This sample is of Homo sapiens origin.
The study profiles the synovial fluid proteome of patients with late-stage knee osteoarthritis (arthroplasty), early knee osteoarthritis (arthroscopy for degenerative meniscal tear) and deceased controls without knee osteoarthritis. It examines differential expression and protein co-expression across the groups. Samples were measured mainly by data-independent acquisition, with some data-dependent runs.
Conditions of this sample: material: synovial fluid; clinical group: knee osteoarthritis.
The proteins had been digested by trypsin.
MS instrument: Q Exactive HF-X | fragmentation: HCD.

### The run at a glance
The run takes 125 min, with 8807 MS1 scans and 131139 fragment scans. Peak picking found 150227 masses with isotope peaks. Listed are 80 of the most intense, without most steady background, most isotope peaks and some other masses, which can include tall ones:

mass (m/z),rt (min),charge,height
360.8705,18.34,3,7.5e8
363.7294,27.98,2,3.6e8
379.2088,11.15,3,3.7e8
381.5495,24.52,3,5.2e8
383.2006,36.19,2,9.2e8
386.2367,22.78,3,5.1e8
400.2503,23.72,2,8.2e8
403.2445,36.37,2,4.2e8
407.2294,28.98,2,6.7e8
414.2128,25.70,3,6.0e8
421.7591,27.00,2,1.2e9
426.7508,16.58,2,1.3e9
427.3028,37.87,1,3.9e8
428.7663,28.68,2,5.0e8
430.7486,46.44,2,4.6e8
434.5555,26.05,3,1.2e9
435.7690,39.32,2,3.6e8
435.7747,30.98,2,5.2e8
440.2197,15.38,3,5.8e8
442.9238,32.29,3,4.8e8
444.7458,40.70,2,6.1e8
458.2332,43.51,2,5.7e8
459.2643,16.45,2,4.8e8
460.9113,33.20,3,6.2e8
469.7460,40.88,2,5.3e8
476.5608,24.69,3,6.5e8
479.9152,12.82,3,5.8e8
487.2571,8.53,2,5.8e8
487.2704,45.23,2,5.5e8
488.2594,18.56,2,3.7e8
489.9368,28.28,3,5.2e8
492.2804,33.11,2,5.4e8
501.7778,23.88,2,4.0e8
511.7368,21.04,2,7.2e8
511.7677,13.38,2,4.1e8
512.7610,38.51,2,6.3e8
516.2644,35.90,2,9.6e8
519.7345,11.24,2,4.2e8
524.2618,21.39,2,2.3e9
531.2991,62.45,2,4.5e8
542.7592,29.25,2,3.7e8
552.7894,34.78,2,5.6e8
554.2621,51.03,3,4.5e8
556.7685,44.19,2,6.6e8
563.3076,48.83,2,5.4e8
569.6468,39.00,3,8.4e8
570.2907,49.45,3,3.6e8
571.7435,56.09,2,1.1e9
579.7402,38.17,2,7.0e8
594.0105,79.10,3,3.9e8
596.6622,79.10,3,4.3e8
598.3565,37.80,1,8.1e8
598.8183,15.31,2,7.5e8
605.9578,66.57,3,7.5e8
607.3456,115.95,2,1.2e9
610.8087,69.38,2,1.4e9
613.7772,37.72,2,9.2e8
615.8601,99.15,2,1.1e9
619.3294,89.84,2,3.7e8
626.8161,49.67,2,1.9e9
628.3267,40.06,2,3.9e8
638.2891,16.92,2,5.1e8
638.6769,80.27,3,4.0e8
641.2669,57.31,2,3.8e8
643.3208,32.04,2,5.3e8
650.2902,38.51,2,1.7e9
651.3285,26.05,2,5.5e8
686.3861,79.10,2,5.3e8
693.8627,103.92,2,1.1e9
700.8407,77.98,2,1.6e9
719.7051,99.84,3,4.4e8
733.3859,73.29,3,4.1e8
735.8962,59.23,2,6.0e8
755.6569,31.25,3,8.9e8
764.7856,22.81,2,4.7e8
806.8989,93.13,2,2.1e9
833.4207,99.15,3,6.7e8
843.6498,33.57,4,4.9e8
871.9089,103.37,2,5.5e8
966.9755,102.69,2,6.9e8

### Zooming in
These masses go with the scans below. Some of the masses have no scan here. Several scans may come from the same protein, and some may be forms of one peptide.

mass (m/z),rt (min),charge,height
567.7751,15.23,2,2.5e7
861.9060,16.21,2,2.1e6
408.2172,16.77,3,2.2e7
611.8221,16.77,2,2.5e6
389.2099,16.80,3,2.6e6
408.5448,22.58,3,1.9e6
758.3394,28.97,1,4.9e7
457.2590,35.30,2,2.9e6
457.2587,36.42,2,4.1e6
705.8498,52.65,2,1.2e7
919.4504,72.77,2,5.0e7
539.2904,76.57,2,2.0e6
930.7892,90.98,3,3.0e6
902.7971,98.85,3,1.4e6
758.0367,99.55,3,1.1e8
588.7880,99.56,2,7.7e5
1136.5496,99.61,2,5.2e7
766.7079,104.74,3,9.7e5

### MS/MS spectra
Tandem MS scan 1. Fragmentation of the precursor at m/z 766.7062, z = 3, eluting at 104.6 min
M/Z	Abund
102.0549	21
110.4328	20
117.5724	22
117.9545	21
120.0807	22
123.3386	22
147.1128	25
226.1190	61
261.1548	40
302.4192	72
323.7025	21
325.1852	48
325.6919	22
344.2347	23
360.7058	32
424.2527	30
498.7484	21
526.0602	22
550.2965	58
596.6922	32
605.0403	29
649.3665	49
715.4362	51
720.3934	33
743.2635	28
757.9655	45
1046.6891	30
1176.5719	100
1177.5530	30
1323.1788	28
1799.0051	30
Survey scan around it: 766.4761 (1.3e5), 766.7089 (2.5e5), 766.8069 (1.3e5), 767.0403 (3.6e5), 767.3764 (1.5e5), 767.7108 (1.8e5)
Annotation: [(147.1128, "y1 +K"), (261.1548, "y3 +GG"), (1176.5719, "y11"), (226.1190, "b2 +(+26)-AQ"), (550.2965, "b5 +PVQ"), (649.3665, "b6 +V"), (720.3934, "b7 +A"), (325.1852, "int QPV"), (424.2527, "int PVQV"), (102.0549, "imm. E"), (120.0807, "imm. F")]
Suggested sequence: (+26)-AQPVQVAEGSEPDGFWEALGGK (very low, 35%)
Source protein: Gelsolin (GSN, P06396), if the peptide is right

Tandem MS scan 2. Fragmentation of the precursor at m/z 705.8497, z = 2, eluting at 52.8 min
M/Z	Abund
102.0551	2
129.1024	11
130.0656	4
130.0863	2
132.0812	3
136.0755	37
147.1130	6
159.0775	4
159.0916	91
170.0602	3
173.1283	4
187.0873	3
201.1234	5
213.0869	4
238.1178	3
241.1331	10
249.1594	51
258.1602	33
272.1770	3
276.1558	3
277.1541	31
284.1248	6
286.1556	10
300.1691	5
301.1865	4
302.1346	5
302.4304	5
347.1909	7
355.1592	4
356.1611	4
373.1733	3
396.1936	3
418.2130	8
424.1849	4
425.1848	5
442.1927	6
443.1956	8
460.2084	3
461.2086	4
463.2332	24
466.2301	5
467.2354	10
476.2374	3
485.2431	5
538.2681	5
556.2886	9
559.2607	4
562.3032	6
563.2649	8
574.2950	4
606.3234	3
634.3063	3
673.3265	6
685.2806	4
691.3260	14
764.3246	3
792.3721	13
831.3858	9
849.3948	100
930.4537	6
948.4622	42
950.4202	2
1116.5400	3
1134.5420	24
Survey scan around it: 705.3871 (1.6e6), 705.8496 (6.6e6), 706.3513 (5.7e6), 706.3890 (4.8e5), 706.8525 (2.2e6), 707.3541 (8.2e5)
Annotation: [(147.1130, "y1 +K"), (276.1558, "y2 +E"), (347.1909, "y3 +A"), (476.2374, "y4 +E"), (563.2649, "y5 +S"), (634.3063, "y6 +A"), (691.3260, "y7 +G"), (792.3721, "y8 +T"), (849.3948, "y9 +G"), (948.4622, "y10 +V"), (1134.5420, "y11 +W"), (277.1541, "b2 +YL"), (463.2332, "b3 +W"), (562.3032, "b4 +V"), (129.1024, "y1-H2O"), (130.0863, "y1-NH3"), (831.3858, "y9-H2O"), (930.4537, "y10-H2O"), (1116.5400, "y11-H2O"), (559.2607, "y11-NH3^2+"), (249.1594, "a2"), (159.0775, "int GT"), (258.1602, "int WV-CO"), (272.1770, "int LW-CO"), (286.1556, "int WV"), (300.1691, "int LW"), (102.0551, "imm. E"), (136.0755, "imm. Y"), (159.0916, "imm. W")]
Suggested sequence: YLWVGTGASEAEK (very high, 99%)
Source protein: Gelsolin (GSN, P06396)

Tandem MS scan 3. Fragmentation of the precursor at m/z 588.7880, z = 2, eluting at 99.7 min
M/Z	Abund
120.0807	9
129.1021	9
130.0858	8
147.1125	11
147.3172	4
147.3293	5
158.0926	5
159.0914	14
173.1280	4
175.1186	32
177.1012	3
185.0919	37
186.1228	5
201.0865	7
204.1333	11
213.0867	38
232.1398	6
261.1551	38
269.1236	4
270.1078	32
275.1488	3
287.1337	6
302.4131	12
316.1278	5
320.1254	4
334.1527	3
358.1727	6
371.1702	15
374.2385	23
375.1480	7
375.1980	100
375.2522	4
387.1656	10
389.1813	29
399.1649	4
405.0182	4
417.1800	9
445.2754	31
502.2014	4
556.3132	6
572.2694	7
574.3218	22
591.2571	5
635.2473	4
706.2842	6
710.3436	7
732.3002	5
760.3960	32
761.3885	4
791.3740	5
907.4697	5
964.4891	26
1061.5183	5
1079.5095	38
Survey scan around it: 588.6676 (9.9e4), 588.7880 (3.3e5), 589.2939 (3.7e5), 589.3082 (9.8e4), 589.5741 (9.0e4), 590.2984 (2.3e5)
Annotation: [(147.1125, "y1 +K"), (204.1333, "y2 +G"), (261.1551, "y3 +G"), (374.2385, "y4 +L"), (445.2754, "y5 +A"), (574.3218, "y6 +E"), (760.3960, "y7 +W"), (907.4697, "y8 +F"), (964.4891, "y9 +G"), (1079.5095, "y10 +D"), (213.0867, "b2 +PD"), (270.1078, "b3 +G"), (417.1800, "b4 +F"), (732.3002, "b6 +WE"), (129.1021, "y1-H2O"), (130.0858, "y1-NH3"), (186.1228, "y2-H2O"), (556.3132, "y6-H2O"), (399.1649, "b4-H2O"), (185.0919, "a2"), (389.1813, "a4"), (201.0865, "int EA"), (316.1278, "int WE"), (320.1254, "int DGF"), (334.1527, "int FW"), (387.1656, "int WEA"), (120.0807, "imm. F"), (159.0914, "imm. W")]
Suggested sequence: PDGFWEALGGK (very high, 99%)
Source protein: Gelsolin (GSN, P06396)

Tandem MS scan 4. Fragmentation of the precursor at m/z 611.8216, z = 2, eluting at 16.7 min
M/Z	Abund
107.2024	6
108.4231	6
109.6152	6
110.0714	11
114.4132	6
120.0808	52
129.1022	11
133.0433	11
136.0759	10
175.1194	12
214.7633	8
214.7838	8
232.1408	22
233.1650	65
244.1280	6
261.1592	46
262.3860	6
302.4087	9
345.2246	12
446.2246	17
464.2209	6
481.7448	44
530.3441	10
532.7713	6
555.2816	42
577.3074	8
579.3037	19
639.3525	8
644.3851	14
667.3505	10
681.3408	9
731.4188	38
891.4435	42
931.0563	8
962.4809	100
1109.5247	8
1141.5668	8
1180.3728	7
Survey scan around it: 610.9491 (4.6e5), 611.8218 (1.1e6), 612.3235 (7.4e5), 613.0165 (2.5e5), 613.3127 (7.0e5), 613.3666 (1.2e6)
Annotation: [(175.1194, "y1 +R"), (232.1408, "y2 +G"), (345.2246, "y3 +I"), (530.3441, "y4 +K(cam)"), (644.3851, "y5 +N"), (731.4188, "y6 +S"), (891.4435, "y7 +C(cam)"), (446.2246, "y7^2+"), (962.4809, "y8 +A"), (481.7448, "y8^2+"), (555.2816, "y9^2+ +F"), (261.1592, "b2 +LF"), (233.1650, "a2"), (120.0808, "imm. F"), (133.0433, "imm. C(cam)")]
Suggested sequence: LFAC(cam)SNK(cam)IGR (high, 90%)
Source protein: Gelsolin (GSN, P06396)

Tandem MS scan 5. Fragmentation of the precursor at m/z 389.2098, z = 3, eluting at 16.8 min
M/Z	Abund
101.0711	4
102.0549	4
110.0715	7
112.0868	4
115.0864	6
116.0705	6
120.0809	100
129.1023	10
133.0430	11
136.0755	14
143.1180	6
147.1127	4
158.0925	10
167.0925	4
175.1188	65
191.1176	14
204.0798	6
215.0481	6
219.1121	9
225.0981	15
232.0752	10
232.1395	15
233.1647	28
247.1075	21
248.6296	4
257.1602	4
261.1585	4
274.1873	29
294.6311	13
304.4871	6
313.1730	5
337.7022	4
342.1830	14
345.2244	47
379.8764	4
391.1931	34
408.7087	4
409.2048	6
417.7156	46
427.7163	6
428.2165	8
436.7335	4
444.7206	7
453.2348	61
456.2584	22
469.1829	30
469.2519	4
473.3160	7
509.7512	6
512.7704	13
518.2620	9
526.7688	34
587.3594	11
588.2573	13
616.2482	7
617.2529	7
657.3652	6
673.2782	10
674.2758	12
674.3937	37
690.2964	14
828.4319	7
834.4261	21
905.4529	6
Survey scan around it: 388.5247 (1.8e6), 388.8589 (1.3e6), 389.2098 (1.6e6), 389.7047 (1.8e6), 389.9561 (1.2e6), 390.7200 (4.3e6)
Against scan 4, this peptide measures about 57.02 Da lighter. Recurring here: that scan's b2, y1, y2 and y3. Moved by the same mass, divided by the ion's charge: scan 4's y4 to 473.3160, y5 to 587.3594, y6 to 674.3937, y7 to 834.4261, y7^2+ to 417.7156.
Annotation: [(175.1188, "y1 +R"), (232.1395, "y2 +G"), (345.2244, "y3 +I"), (473.3160, "y4 +K"), (587.3594, "y5 +N"), (674.3937, "y6 +S"), (337.7022, "y6^2+"), (834.4261, "y7 +C(cam)"), (417.7156, "y7^2+"), (905.4529, "y8 +A"), (453.2348, "y8^2+"), (526.7688, "y9^2+ +F"), (261.1585, "b2 +LF"), (158.0925, "y1-NH3"), (657.3652, "y6-NH3"), (408.7087, "y7-H2O^2+"), (409.2048, "y7-NH3^2+"), (444.7206, "y8-NH3^2+"), (518.2620, "y9-NH3^2+"), (233.1647, "a2"), (191.1176, "int FA-CO"), (204.0798, "int AC(cam)-CO"), (219.1121, "int FA"), (232.0752, "int AC(cam)"), (112.0868, "imm. R-NH3"), (120.0809, "imm. F"), (133.0430, "imm. C(cam)")]
Suggested sequence: LFAC(cam)SNKIGR (very high, 99%)
Source protein: Gelsolin (GSN, P06396)

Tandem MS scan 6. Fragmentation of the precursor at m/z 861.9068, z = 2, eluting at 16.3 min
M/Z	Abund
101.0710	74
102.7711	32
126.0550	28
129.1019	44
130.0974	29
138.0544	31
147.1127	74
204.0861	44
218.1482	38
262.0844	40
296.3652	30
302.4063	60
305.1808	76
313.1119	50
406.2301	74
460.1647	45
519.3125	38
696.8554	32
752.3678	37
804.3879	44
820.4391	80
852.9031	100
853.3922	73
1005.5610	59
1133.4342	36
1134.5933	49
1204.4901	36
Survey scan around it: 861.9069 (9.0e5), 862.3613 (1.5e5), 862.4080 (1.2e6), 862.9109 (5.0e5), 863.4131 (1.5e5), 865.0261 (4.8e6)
Annotation: [(147.1127, "y1 +K"), (218.1482, "y2 +A"), (305.1808, "y3 +S"), (406.2301, "y4 +T"), (519.3125, "y5 +L"), (820.4391, "y8 +TEA"), (1005.5610, "y9 +K(cam)"), (1134.5933, "y10 +E"), (696.8554, "y12^2+ +EE"), (804.3879, "y14^2+ +SQ"), (460.1647, "b4"), (1204.4901, "b10"), (129.1019, "y1-H2O"), (752.3678, "y13-NH3^2+"), (313.1119, "b3-H2O"), (852.9031, "precursor-H2O^2+"), (853.3922, "precursor-NH3^2+"), (101.0710, "imm. Q")]
Suggested sequence: DSQEEEK(cam)TEALTSAK (moderate, 75%)
Source protein: Gelsolin (GSN, P06396), if the peptide is right

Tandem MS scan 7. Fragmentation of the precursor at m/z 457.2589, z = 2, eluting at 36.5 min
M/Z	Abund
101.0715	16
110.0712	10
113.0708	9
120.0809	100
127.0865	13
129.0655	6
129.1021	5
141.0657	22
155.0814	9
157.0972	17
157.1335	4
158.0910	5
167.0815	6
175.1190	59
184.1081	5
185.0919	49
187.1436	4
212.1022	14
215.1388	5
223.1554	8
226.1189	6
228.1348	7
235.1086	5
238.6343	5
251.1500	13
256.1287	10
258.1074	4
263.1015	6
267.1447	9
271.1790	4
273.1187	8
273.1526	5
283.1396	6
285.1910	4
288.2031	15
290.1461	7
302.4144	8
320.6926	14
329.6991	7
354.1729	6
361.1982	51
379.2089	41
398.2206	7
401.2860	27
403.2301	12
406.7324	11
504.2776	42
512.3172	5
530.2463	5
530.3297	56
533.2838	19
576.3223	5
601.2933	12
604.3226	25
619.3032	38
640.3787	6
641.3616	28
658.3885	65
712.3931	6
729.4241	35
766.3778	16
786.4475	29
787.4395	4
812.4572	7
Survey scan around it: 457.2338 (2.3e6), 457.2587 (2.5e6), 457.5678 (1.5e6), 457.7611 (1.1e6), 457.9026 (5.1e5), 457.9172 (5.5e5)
Annotation: [(175.1190, "y1 +R"), (288.2031, "y2 +L"), (401.2860, "y3 +L"), (530.3297, "y4 +E"), (658.3885, "y5 +Q"), (329.6991, "y5^2+"), (729.4241, "y6 +A"), (786.4475, "y7 +G"), (185.0919, "b2 +(+26)-TG"), (256.1287, "b3 +A"), (158.0910, "y1-NH3"), (271.1790, "y2-NH3"), (512.3172, "y4-H2O"), (640.3787, "y5-H2O"), (641.3616, "y5-NH3"), (320.6926, "y5-H2O^2+"), (712.3931, "y6-NH3"), (167.0815, "b2-H2O"), (157.0972, "a2"), (228.1348, "a3"), (129.0655, "int GA"), (258.1074, "int QE"), (101.0715, "imm. Q")]
Suggested sequence: (+26)-TGAQELLR (high, 85%)
Source protein: Gelsolin (GSN, P06396)

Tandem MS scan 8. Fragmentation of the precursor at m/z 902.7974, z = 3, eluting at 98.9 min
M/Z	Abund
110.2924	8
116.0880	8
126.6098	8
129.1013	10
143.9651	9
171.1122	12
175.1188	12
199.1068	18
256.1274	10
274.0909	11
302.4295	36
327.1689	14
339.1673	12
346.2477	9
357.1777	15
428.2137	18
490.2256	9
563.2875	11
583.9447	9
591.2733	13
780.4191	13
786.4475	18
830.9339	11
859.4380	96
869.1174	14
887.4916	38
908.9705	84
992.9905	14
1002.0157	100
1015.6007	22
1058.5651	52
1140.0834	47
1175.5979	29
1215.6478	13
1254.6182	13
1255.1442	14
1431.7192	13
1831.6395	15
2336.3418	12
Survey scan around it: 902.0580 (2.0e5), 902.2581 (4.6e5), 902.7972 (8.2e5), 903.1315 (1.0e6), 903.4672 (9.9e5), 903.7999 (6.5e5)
Annotation: [(175.1188, "y1 +R"), (786.4475, "y7"), (887.4916, "y8 +T"), (1015.6007, "y9 +K"), (1215.6478, "y11 +AE"), (1431.7192, "y13 +SE"), (780.4191, "y15^2+ +GA"), (830.9339, "y16^2+ +T"), (859.4380, "y17^2+ +G"), (908.9705, "y18^2+ +V"), (1002.0157, "y19^2+ +W"), (1058.5651, "y20^2+ +L"), (1140.0834, "y21^2+ +Y"), (1175.5979, "y22^2+ +A"), (1254.6182, "y24^2+ +SA"), (869.1174, "y25^3+ +P"), (199.1068, "b2 +TP"), (357.1777, "b4 +SA"), (428.2137, "b5 +A"), (591.2733, "b6 +Y"), (992.9905, "y19-H2O^2+"), (339.1673, "b4-H2O"), (171.1122, "a2"), (256.1274, "int PSA"), (490.2256, "int PSAAY")]
Suggested sequence: TPSAAYLWVGTGASEAEKTGAQELLR (very high, 99%)
Source protein: Gelsolin (GSN, P06396)

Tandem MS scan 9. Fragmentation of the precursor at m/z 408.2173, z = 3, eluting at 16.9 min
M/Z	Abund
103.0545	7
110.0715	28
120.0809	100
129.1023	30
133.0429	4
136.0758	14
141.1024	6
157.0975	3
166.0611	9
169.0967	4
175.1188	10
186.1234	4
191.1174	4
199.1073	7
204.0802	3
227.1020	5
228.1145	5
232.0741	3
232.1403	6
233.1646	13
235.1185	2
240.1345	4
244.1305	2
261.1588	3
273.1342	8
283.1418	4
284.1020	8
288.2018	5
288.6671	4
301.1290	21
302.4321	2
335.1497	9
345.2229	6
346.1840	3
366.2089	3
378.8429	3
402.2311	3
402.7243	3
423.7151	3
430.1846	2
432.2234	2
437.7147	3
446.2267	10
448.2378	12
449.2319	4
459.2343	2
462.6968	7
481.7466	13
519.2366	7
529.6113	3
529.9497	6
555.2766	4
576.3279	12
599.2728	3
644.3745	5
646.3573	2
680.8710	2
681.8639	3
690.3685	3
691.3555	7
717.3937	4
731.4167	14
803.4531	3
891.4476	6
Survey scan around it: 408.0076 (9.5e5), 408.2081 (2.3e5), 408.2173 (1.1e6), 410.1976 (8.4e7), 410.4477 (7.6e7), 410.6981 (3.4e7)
Same neutral mass as scan 4, at another charge and at about the same time. Shared peaks include scan 4's y2, y3, y5, y6, y7, y7^2+, y8^2+ and y9^2+.
Annotation: [(175.1188, "y1 +R"), (232.1403, "y2 +G"), (345.2229, "y3 +I"), (644.3745, "y5 +NK(cam)"), (731.4167, "y6 +S"), (366.2089, "y6^2+"), (891.4476, "y7 +C(cam)"), (446.2267, "y7^2+"), (481.7466, "y8^2+ +A"), (555.2766, "y9^2+ +F"), (261.1588, "b2 +LF"), (437.7147, "y7-NH3^2+"), (233.1646, "a2"), (120.0809, "imm. F"), (133.0429, "imm. C(cam)")]
Suggested sequence: LFAC(cam)SNK(cam)IGR (moderate, 75%)
Source protein: Gelsolin (GSN, P06396), if the peptide is right

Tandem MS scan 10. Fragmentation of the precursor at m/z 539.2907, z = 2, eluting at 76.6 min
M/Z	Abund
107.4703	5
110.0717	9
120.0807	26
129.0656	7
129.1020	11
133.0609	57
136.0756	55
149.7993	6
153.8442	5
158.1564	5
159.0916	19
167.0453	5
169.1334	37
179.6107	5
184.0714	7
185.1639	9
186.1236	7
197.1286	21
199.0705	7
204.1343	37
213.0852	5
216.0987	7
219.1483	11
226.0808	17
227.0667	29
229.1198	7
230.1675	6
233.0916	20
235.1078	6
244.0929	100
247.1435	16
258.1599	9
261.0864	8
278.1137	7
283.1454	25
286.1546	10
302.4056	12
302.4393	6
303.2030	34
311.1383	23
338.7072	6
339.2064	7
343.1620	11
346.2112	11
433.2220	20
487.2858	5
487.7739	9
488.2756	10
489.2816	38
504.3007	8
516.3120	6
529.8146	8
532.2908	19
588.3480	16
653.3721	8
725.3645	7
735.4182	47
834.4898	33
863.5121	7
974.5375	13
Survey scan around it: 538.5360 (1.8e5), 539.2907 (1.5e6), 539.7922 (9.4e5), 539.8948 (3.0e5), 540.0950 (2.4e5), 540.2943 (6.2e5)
Annotation: [(204.1343, "y2 +GK"), (303.2030, "y3 +V"), (489.2816, "y4 +W"), (588.3480, "y5 +V"), (735.4182, "y6 +F"), (834.4898, "y7 +V"), (244.0929, "b2 +DQ"), (343.1620, "b3 +V"), (129.1020, "y1-H2O"), (186.1236, "y2-H2O"), (226.0808, "b2-H2O"), (227.0667, "b2-NH3"), (216.0987, "a2"), (219.1483, "int VF-CO"), (247.1435, "int VF"), (258.1599, "int VW-CO"), (286.1546, "int VW"), (346.2112, "int VFV"), (433.2220, "int FVW"), (532.2908, "int VFVW"), (120.0807, "imm. F"), (159.0916, "imm. W")]
Suggested sequence: DQVFVWVGK (very high, 99%)
Source protein: Gelsolin (GSN, P06396)

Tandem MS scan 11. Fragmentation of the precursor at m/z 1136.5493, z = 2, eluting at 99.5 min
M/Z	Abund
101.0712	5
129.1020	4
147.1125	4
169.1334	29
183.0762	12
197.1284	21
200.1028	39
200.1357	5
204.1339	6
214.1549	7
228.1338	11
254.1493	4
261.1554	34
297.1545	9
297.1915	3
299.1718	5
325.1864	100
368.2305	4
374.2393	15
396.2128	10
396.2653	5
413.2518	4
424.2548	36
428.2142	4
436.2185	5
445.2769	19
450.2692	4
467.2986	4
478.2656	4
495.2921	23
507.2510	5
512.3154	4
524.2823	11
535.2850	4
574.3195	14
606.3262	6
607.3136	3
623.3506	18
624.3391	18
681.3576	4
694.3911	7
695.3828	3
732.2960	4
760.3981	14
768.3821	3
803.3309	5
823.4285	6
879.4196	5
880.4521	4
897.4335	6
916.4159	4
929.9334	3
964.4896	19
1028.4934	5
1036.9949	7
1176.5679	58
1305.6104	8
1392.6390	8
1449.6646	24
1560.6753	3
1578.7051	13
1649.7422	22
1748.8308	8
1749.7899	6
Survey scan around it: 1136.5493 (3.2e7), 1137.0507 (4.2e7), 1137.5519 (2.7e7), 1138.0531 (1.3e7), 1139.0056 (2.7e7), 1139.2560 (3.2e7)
Compared with scan 3, the neutral mass is about 1095.52 Da heavier. Recurring here: scan 3's y1, y2, y3, y4, y5, y6, y7 and y9.
Annotation: [(147.1125, "y1 +K"), (204.1339, "y2 +G"), (261.1554, "y3 +G"), (374.2393, "y4 +L"), (445.2769, "y5 +A"), (574.3195, "y6 +E"), (760.3981, "y7 +W"), (964.4896, "y9 +GF"), (1176.5679, "y11 +PD"), (1305.6104, "y12 +E"), (1392.6390, "y13 +S"), (1449.6646, "y14 +G"), (1578.7051, "y15 +E"), (1649.7422, "y16 +A"), (1036.9949, "y20^2+"), (200.1028, "b2 +AQ"), (297.1545, "b3 +P"), (524.2823, "b5 +VQ"), (623.3506, "b6 +V"), (694.3911, "b7 +A"), (823.4285, "b8 +E"), (880.4521, "b9 +G"), (129.1020, "y1-H2O"), (929.9334, "y18-H2O^2+"), (1028.4934, "y20-NH3^2+"), (183.0762, "b2-NH3"), (507.2510, "b5-NH3"), (606.3262, "b6-NH3"), (169.1334, "int PV-CO"), (197.1284, "int PV"), (228.1338, "int VQ"), (299.1718, "int QVA"), (325.1864, "int QPV"), (424.2548, "int PVQV"), (428.2142, "int QVAE"), (495.2921, "int PVQVA"), (624.3391, "int PVQVAE"), (732.2960, "int PDGFWE"), (101.0712, "imm. Q")]
Suggested sequence: AQPVQVAEGSEPDGFWEALGGK (very high, 99%)
Source protein: Gelsolin (GSN, P06396)

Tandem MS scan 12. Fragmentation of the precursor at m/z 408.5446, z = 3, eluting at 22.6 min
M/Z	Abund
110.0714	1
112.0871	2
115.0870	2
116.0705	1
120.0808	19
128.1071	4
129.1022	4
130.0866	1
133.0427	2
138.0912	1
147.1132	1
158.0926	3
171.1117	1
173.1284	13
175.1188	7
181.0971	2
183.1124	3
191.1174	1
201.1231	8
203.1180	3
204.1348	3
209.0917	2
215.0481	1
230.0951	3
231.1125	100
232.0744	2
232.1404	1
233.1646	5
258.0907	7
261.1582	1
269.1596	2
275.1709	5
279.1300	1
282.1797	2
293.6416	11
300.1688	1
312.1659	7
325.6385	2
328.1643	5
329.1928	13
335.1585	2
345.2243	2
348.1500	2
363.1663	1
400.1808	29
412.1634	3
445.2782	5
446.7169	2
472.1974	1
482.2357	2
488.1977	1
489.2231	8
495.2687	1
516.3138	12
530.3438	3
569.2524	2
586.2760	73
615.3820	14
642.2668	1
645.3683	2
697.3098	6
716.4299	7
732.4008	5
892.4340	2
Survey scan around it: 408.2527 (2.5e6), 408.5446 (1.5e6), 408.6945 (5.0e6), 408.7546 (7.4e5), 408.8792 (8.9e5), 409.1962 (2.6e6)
Annotation: [(175.1188, "y1 +R"), (232.1404, "y2 +G"), (345.2243, "y3 +I"), (645.3683, "y5 +NK(cm)"), (732.4008, "y6 +S"), (892.4340, "y7 +C(cam)"), (446.7169, "y7^2+"), (482.2357, "y8^2+ +A"), (261.1582, "b2 +LF"), (158.0926, "y1-NH3"), (233.1646, "a2"), (112.0871, "imm. R-NH3"), (120.0808, "imm. F"), (133.0427, "imm. C(cam)")]
Suggested sequence: LFAC(cam)SNK(cm)IGR (low, 40%)
Source protein: Gelsolin (GSN, P06396), if the peptide is right

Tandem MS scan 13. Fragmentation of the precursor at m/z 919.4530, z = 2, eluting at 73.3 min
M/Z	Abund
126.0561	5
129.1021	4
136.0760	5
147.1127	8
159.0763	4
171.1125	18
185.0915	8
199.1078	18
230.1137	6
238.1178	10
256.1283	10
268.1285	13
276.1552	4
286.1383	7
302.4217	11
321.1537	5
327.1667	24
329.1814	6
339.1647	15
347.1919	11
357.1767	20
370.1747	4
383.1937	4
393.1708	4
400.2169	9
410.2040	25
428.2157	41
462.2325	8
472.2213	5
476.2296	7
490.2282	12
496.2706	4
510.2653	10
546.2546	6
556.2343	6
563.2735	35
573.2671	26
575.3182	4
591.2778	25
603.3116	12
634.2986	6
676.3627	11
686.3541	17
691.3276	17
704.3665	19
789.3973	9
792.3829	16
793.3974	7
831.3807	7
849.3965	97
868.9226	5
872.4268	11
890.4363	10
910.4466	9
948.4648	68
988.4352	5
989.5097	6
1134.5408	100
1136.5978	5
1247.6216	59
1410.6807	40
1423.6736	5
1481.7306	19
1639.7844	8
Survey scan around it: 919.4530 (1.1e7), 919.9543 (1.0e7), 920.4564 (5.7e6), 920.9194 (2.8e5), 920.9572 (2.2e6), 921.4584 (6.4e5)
Compared with scan 2, the neutral mass is about 427.21 Da heavier. The peaks in common include scan 2's y4, y5, y6, y7, y8, y9, y10 and y11. Moved by the same mass: that scan's b2 to 704.3665 (b7 here), b3 to 890.4363 (b8 here), b4 to 989.5097 (b9 here).
Annotation: [(147.1127, "y1 +K"), (276.1552, "y2 +E"), (347.1919, "y3 +A"), (476.2296, "y4 +E"), (563.2735, "y5 +S"), (634.2986, "y6 +A"), (691.3276, "y7 +G"), (792.3829, "y8 +T"), (849.3965, "y9 +G"), (948.4648, "y10 +V"), (1134.5408, "y11 +W"), (1247.6216, "y12 +L"), (1410.6807, "y13 +Y"), (1481.7306, "y14 +A"), (1639.7844, "y16 +SA"), (868.9226, "y17^2+ +P"), (199.1078, "b2 +TP"), (286.1383, "b3 +S"), (357.1767, "b4 +A"), (428.2157, "b5 +A"), (591.2778, "b6 +Y"), (704.3665, "b7 +L"), (890.4363, "b8 +W"), (989.5097, "b9 +V"), (129.1021, "y1-H2O"), (329.1814, "y3-H2O"), (831.3807, "y9-H2O"), (268.1285, "b3-H2O"), (339.1647, "b4-H2O"), (410.2040, "b5-H2O"), (573.2671, "b6-H2O"), (686.3541, "b7-H2O"), (872.4268, "b8-H2O"), (171.1125, "a2"), (400.2169, "a5"), (676.3627, "a7"), (910.4466, "precursor-H2O^2+"), (159.0763, "int SA"), (185.0915, "int PS"), (230.1137, "int SAA"), (238.1178, "int PSA-H2O"), (256.1283, "int PSA"), (327.1667, "int PSAA"), (490.2282, "int PSAAY"), (603.3116, "int PSAAYL"), (136.0760, "imm. Y")]
Suggested sequence: TPSAAYLWVGTGASEAEK (very high, 99%)
Source protein: Gelsolin (GSN, P06396)

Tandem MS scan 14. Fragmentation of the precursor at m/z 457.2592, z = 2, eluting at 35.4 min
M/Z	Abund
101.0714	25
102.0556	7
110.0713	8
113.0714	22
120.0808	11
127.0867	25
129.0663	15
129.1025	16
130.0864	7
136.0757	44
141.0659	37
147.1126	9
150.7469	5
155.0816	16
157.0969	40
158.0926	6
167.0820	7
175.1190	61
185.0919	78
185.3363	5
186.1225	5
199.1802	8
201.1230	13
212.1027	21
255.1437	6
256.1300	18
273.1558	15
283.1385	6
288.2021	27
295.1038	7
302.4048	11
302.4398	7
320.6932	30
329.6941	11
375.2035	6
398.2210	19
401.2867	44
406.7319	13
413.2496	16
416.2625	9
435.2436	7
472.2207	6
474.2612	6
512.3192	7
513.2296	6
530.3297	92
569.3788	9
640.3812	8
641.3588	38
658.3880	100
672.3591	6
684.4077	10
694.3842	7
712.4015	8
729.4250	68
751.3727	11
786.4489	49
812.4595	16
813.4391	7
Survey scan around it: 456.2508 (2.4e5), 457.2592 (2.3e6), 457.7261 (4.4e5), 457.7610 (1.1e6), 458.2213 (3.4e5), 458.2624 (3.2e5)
The same precursor as scan 7. The peaks in common include scan 7's y1, y2, y3, y4, y5, y5^2+, y6 and y7.
Annotation: [(175.1190, "y1 +R"), (288.2021, "y2 +L"), (401.2867, "y3 +L"), (530.3297, "y4 +E"), (658.3880, "y5 +Q"), (329.6941, "y5^2+"), (729.4250, "y6 +A"), (786.4489, "y7 +G"), (185.0919, "b2 +(+26)-TG"), (256.1300, "b3 +A"), (513.2296, "b5 +QE"), (158.0926, "y1-NH3"), (512.3192, "y4-H2O"), (640.3812, "y5-H2O"), (641.3588, "y5-NH3"), (320.6932, "y5-H2O^2+"), (712.4015, "y6-NH3"), (167.0820, "b2-H2O"), (157.0969, "a2"), (129.0663, "int GA"), (101.0714, "imm. Q"), (102.0556, "imm. E")]
Suggested sequence: (+26)-TGAQELLR (high, 85%)
Source protein: Gelsolin (GSN, P06396)

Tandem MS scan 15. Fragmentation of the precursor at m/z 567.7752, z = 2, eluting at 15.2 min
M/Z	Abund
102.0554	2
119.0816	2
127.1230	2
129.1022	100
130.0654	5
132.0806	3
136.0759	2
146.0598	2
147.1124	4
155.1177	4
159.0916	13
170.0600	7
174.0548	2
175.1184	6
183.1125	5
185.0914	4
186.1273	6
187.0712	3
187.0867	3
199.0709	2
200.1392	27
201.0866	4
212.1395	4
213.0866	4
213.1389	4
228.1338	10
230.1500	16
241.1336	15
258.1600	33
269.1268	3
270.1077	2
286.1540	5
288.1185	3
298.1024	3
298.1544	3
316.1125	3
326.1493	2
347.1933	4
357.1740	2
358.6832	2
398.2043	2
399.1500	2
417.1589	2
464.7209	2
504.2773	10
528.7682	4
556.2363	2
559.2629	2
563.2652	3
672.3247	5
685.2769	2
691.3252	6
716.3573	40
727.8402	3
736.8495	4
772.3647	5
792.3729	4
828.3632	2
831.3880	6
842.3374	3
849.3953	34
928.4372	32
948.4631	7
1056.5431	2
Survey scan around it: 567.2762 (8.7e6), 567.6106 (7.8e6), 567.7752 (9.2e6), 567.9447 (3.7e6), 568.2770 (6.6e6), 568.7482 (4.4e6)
Compared with scan 2, this peptide measures about 276.15 Da lighter. Recurring here: scan 2's y1, y3, y5, y7, y8, y9 and y10. Shifted by that mass: scan 2's b4 to 286.1540 (b2 here).
Annotation: [(147.1124, "y1 +K"), (347.1933, "y3 +AE"), (563.2652, "y5 +SE"), (691.3252, "y7 +GA"), (792.3729, "y8 +T"), (849.3953, "y9 +G"), (948.4631, "y10 +V"), (286.1540, "b2 +WV"), (129.1022, "y1-H2O"), (831.3880, "y9-H2O"), (258.1600, "a2"), (559.2629, "precursor-NH3^2+"), (270.1077, "int ASE-H2O"), (288.1185, "int ASE"), (417.1589, "int SEAE"), (102.0554, "imm. E"), (159.0916, "imm. W")]
Suggested sequence: WVGTGASEAEK (very high, 99%)
Source protein: Gelsolin (GSN, P06396)

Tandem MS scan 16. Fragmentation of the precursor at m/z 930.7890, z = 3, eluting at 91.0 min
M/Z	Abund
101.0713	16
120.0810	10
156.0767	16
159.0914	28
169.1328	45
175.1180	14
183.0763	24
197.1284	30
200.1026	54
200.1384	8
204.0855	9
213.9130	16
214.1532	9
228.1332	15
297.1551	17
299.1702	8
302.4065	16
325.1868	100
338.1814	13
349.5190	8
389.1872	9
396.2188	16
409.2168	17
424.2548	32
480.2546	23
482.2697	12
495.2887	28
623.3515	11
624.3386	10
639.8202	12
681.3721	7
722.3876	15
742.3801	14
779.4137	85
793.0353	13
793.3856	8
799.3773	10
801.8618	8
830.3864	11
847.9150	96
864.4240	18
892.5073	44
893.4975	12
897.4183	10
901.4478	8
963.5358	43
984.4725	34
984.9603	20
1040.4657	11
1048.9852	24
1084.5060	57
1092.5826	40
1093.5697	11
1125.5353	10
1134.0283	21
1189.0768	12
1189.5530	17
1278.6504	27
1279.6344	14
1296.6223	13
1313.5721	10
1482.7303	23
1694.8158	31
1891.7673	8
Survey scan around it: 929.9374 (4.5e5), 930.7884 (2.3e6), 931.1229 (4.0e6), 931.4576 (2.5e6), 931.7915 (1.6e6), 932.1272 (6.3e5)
Compared with scan 11, this peptide measures about 518.26 Da heavier. The peaks in common include that scan's b2, b3 and b6. Shifted by that mass: scan 11's y2 to 722.3876 (y6 here), y3 to 779.4137 (y7 here), y4 to 892.5073 (y8 here), y5 to 963.5358 (y9 here), y6 to 1092.5826 (y10 here).
Annotation: [(175.1180, "y1 +R"), (338.1814, "y2 +Y"), (409.2168, "y3 +A"), (480.2546, "y4 +A"), (722.3876, "y6 +GK(cam)"), (779.4137, "y7 +G"), (892.5073, "y8 +L"), (963.5358, "y9 +A"), (482.2697, "y9^2+"), (1092.5826, "y10 +E"), (1278.6504, "y11 +W"), (1482.7303, "y13 +GF"), (799.3773, "y14^2+ +D"), (1694.8158, "y15 +P"), (847.9150, "y15^2+"), (984.4725, "y18^2+ +GSE"), (1048.9852, "y19^2+ +E"), (1084.5060, "y20^2+ +A"), (1134.0283, "y21^2+ +V"), (864.4240, "y24^3+ +PVQ"), (200.1026, "b2 +AQ"), (297.1551, "b3 +P"), (396.2188, "b4 +V"), (623.3515, "b6 +QV"), (1040.4657, "y19-NH3^2+"), (1125.5353, "y21-NH3^2+"), (1189.0768, "y22-H2O^2+"), (1189.5530, "y22-NH3^2+"), (183.0763, "b2-NH3"), (169.1328, "int PV-CO"), (197.1284, "int PV"), (200.1384, "int VQ-CO"), (228.1332, "int VQ"), (299.1702, "int QVA"), (325.1868, "int QPV"), (424.2548, "int PVQV"), (495.2887, "int PVQVA"), (101.0713, "imm. Q"), (120.0810, "imm. F"), (159.0914, "imm. W")]
Suggested sequence: AQPVQVAEGSEPDGFWEALGGK(cam)AAYR (moderate, 75%)
Source protein: Gelsolin (GSN, P06396), if the peptide is right

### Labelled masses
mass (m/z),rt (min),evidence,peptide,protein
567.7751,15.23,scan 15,WVGTGASEAEK,GSN
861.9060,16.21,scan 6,DSQEEEK(cam)TEALTSAK (uncertain),"GSN, if the peptide is right"
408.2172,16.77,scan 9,LFAC(cam)SNK(cam)IGR (uncertain),"GSN, if the peptide is right"
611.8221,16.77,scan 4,LFAC(cam)SNK(cam)IGR,GSN
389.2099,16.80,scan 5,LFAC(cam)SNKIGR,GSN
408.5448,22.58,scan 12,LFAC(cam)SNK(cm)IGR (only a guess),"GSN, if the peptide is right"
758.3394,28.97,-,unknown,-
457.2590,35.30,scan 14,(+26)-TGAQELLR,GSN
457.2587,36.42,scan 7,(+26)-TGAQELLR,GSN
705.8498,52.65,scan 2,YLWVGTGASEAEK,GSN
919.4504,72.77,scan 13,TPSAAYLWVGTGASEAEK,GSN
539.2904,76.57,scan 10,DQVFVWVGK,GSN
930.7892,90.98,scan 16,AQPVQVAEGSEPDGFWEALGGK(cam)AAYR (uncertain),"GSN, if the peptide is right"
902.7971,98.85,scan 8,TPSAAYLWVGTGASEAEKTGAQELLR,GSN
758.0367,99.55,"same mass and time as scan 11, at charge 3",AQPVQVAEGSEPDGFWEALGGK,GSN
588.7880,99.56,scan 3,PDGFWEALGGK,GSN
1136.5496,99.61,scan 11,AQPVQVAEGSEPDGFWEALGGK,GSN
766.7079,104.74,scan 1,(+26)-AQPVQVAEGSEPDGFWEALGGK (only a guess),"GSN, if the peptide is right"

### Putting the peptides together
- Scans 2, 3, 4, 5, 7, 8, 10, 11, 13, 14 and 15: 9 peptides of Gelsolin (GSN, P06396). These scans cover residues 598-623, 627-648, 669-678 and 705-713 of its 782 residues. Scans 1, 6, 9, 12 and 16 may belong here too.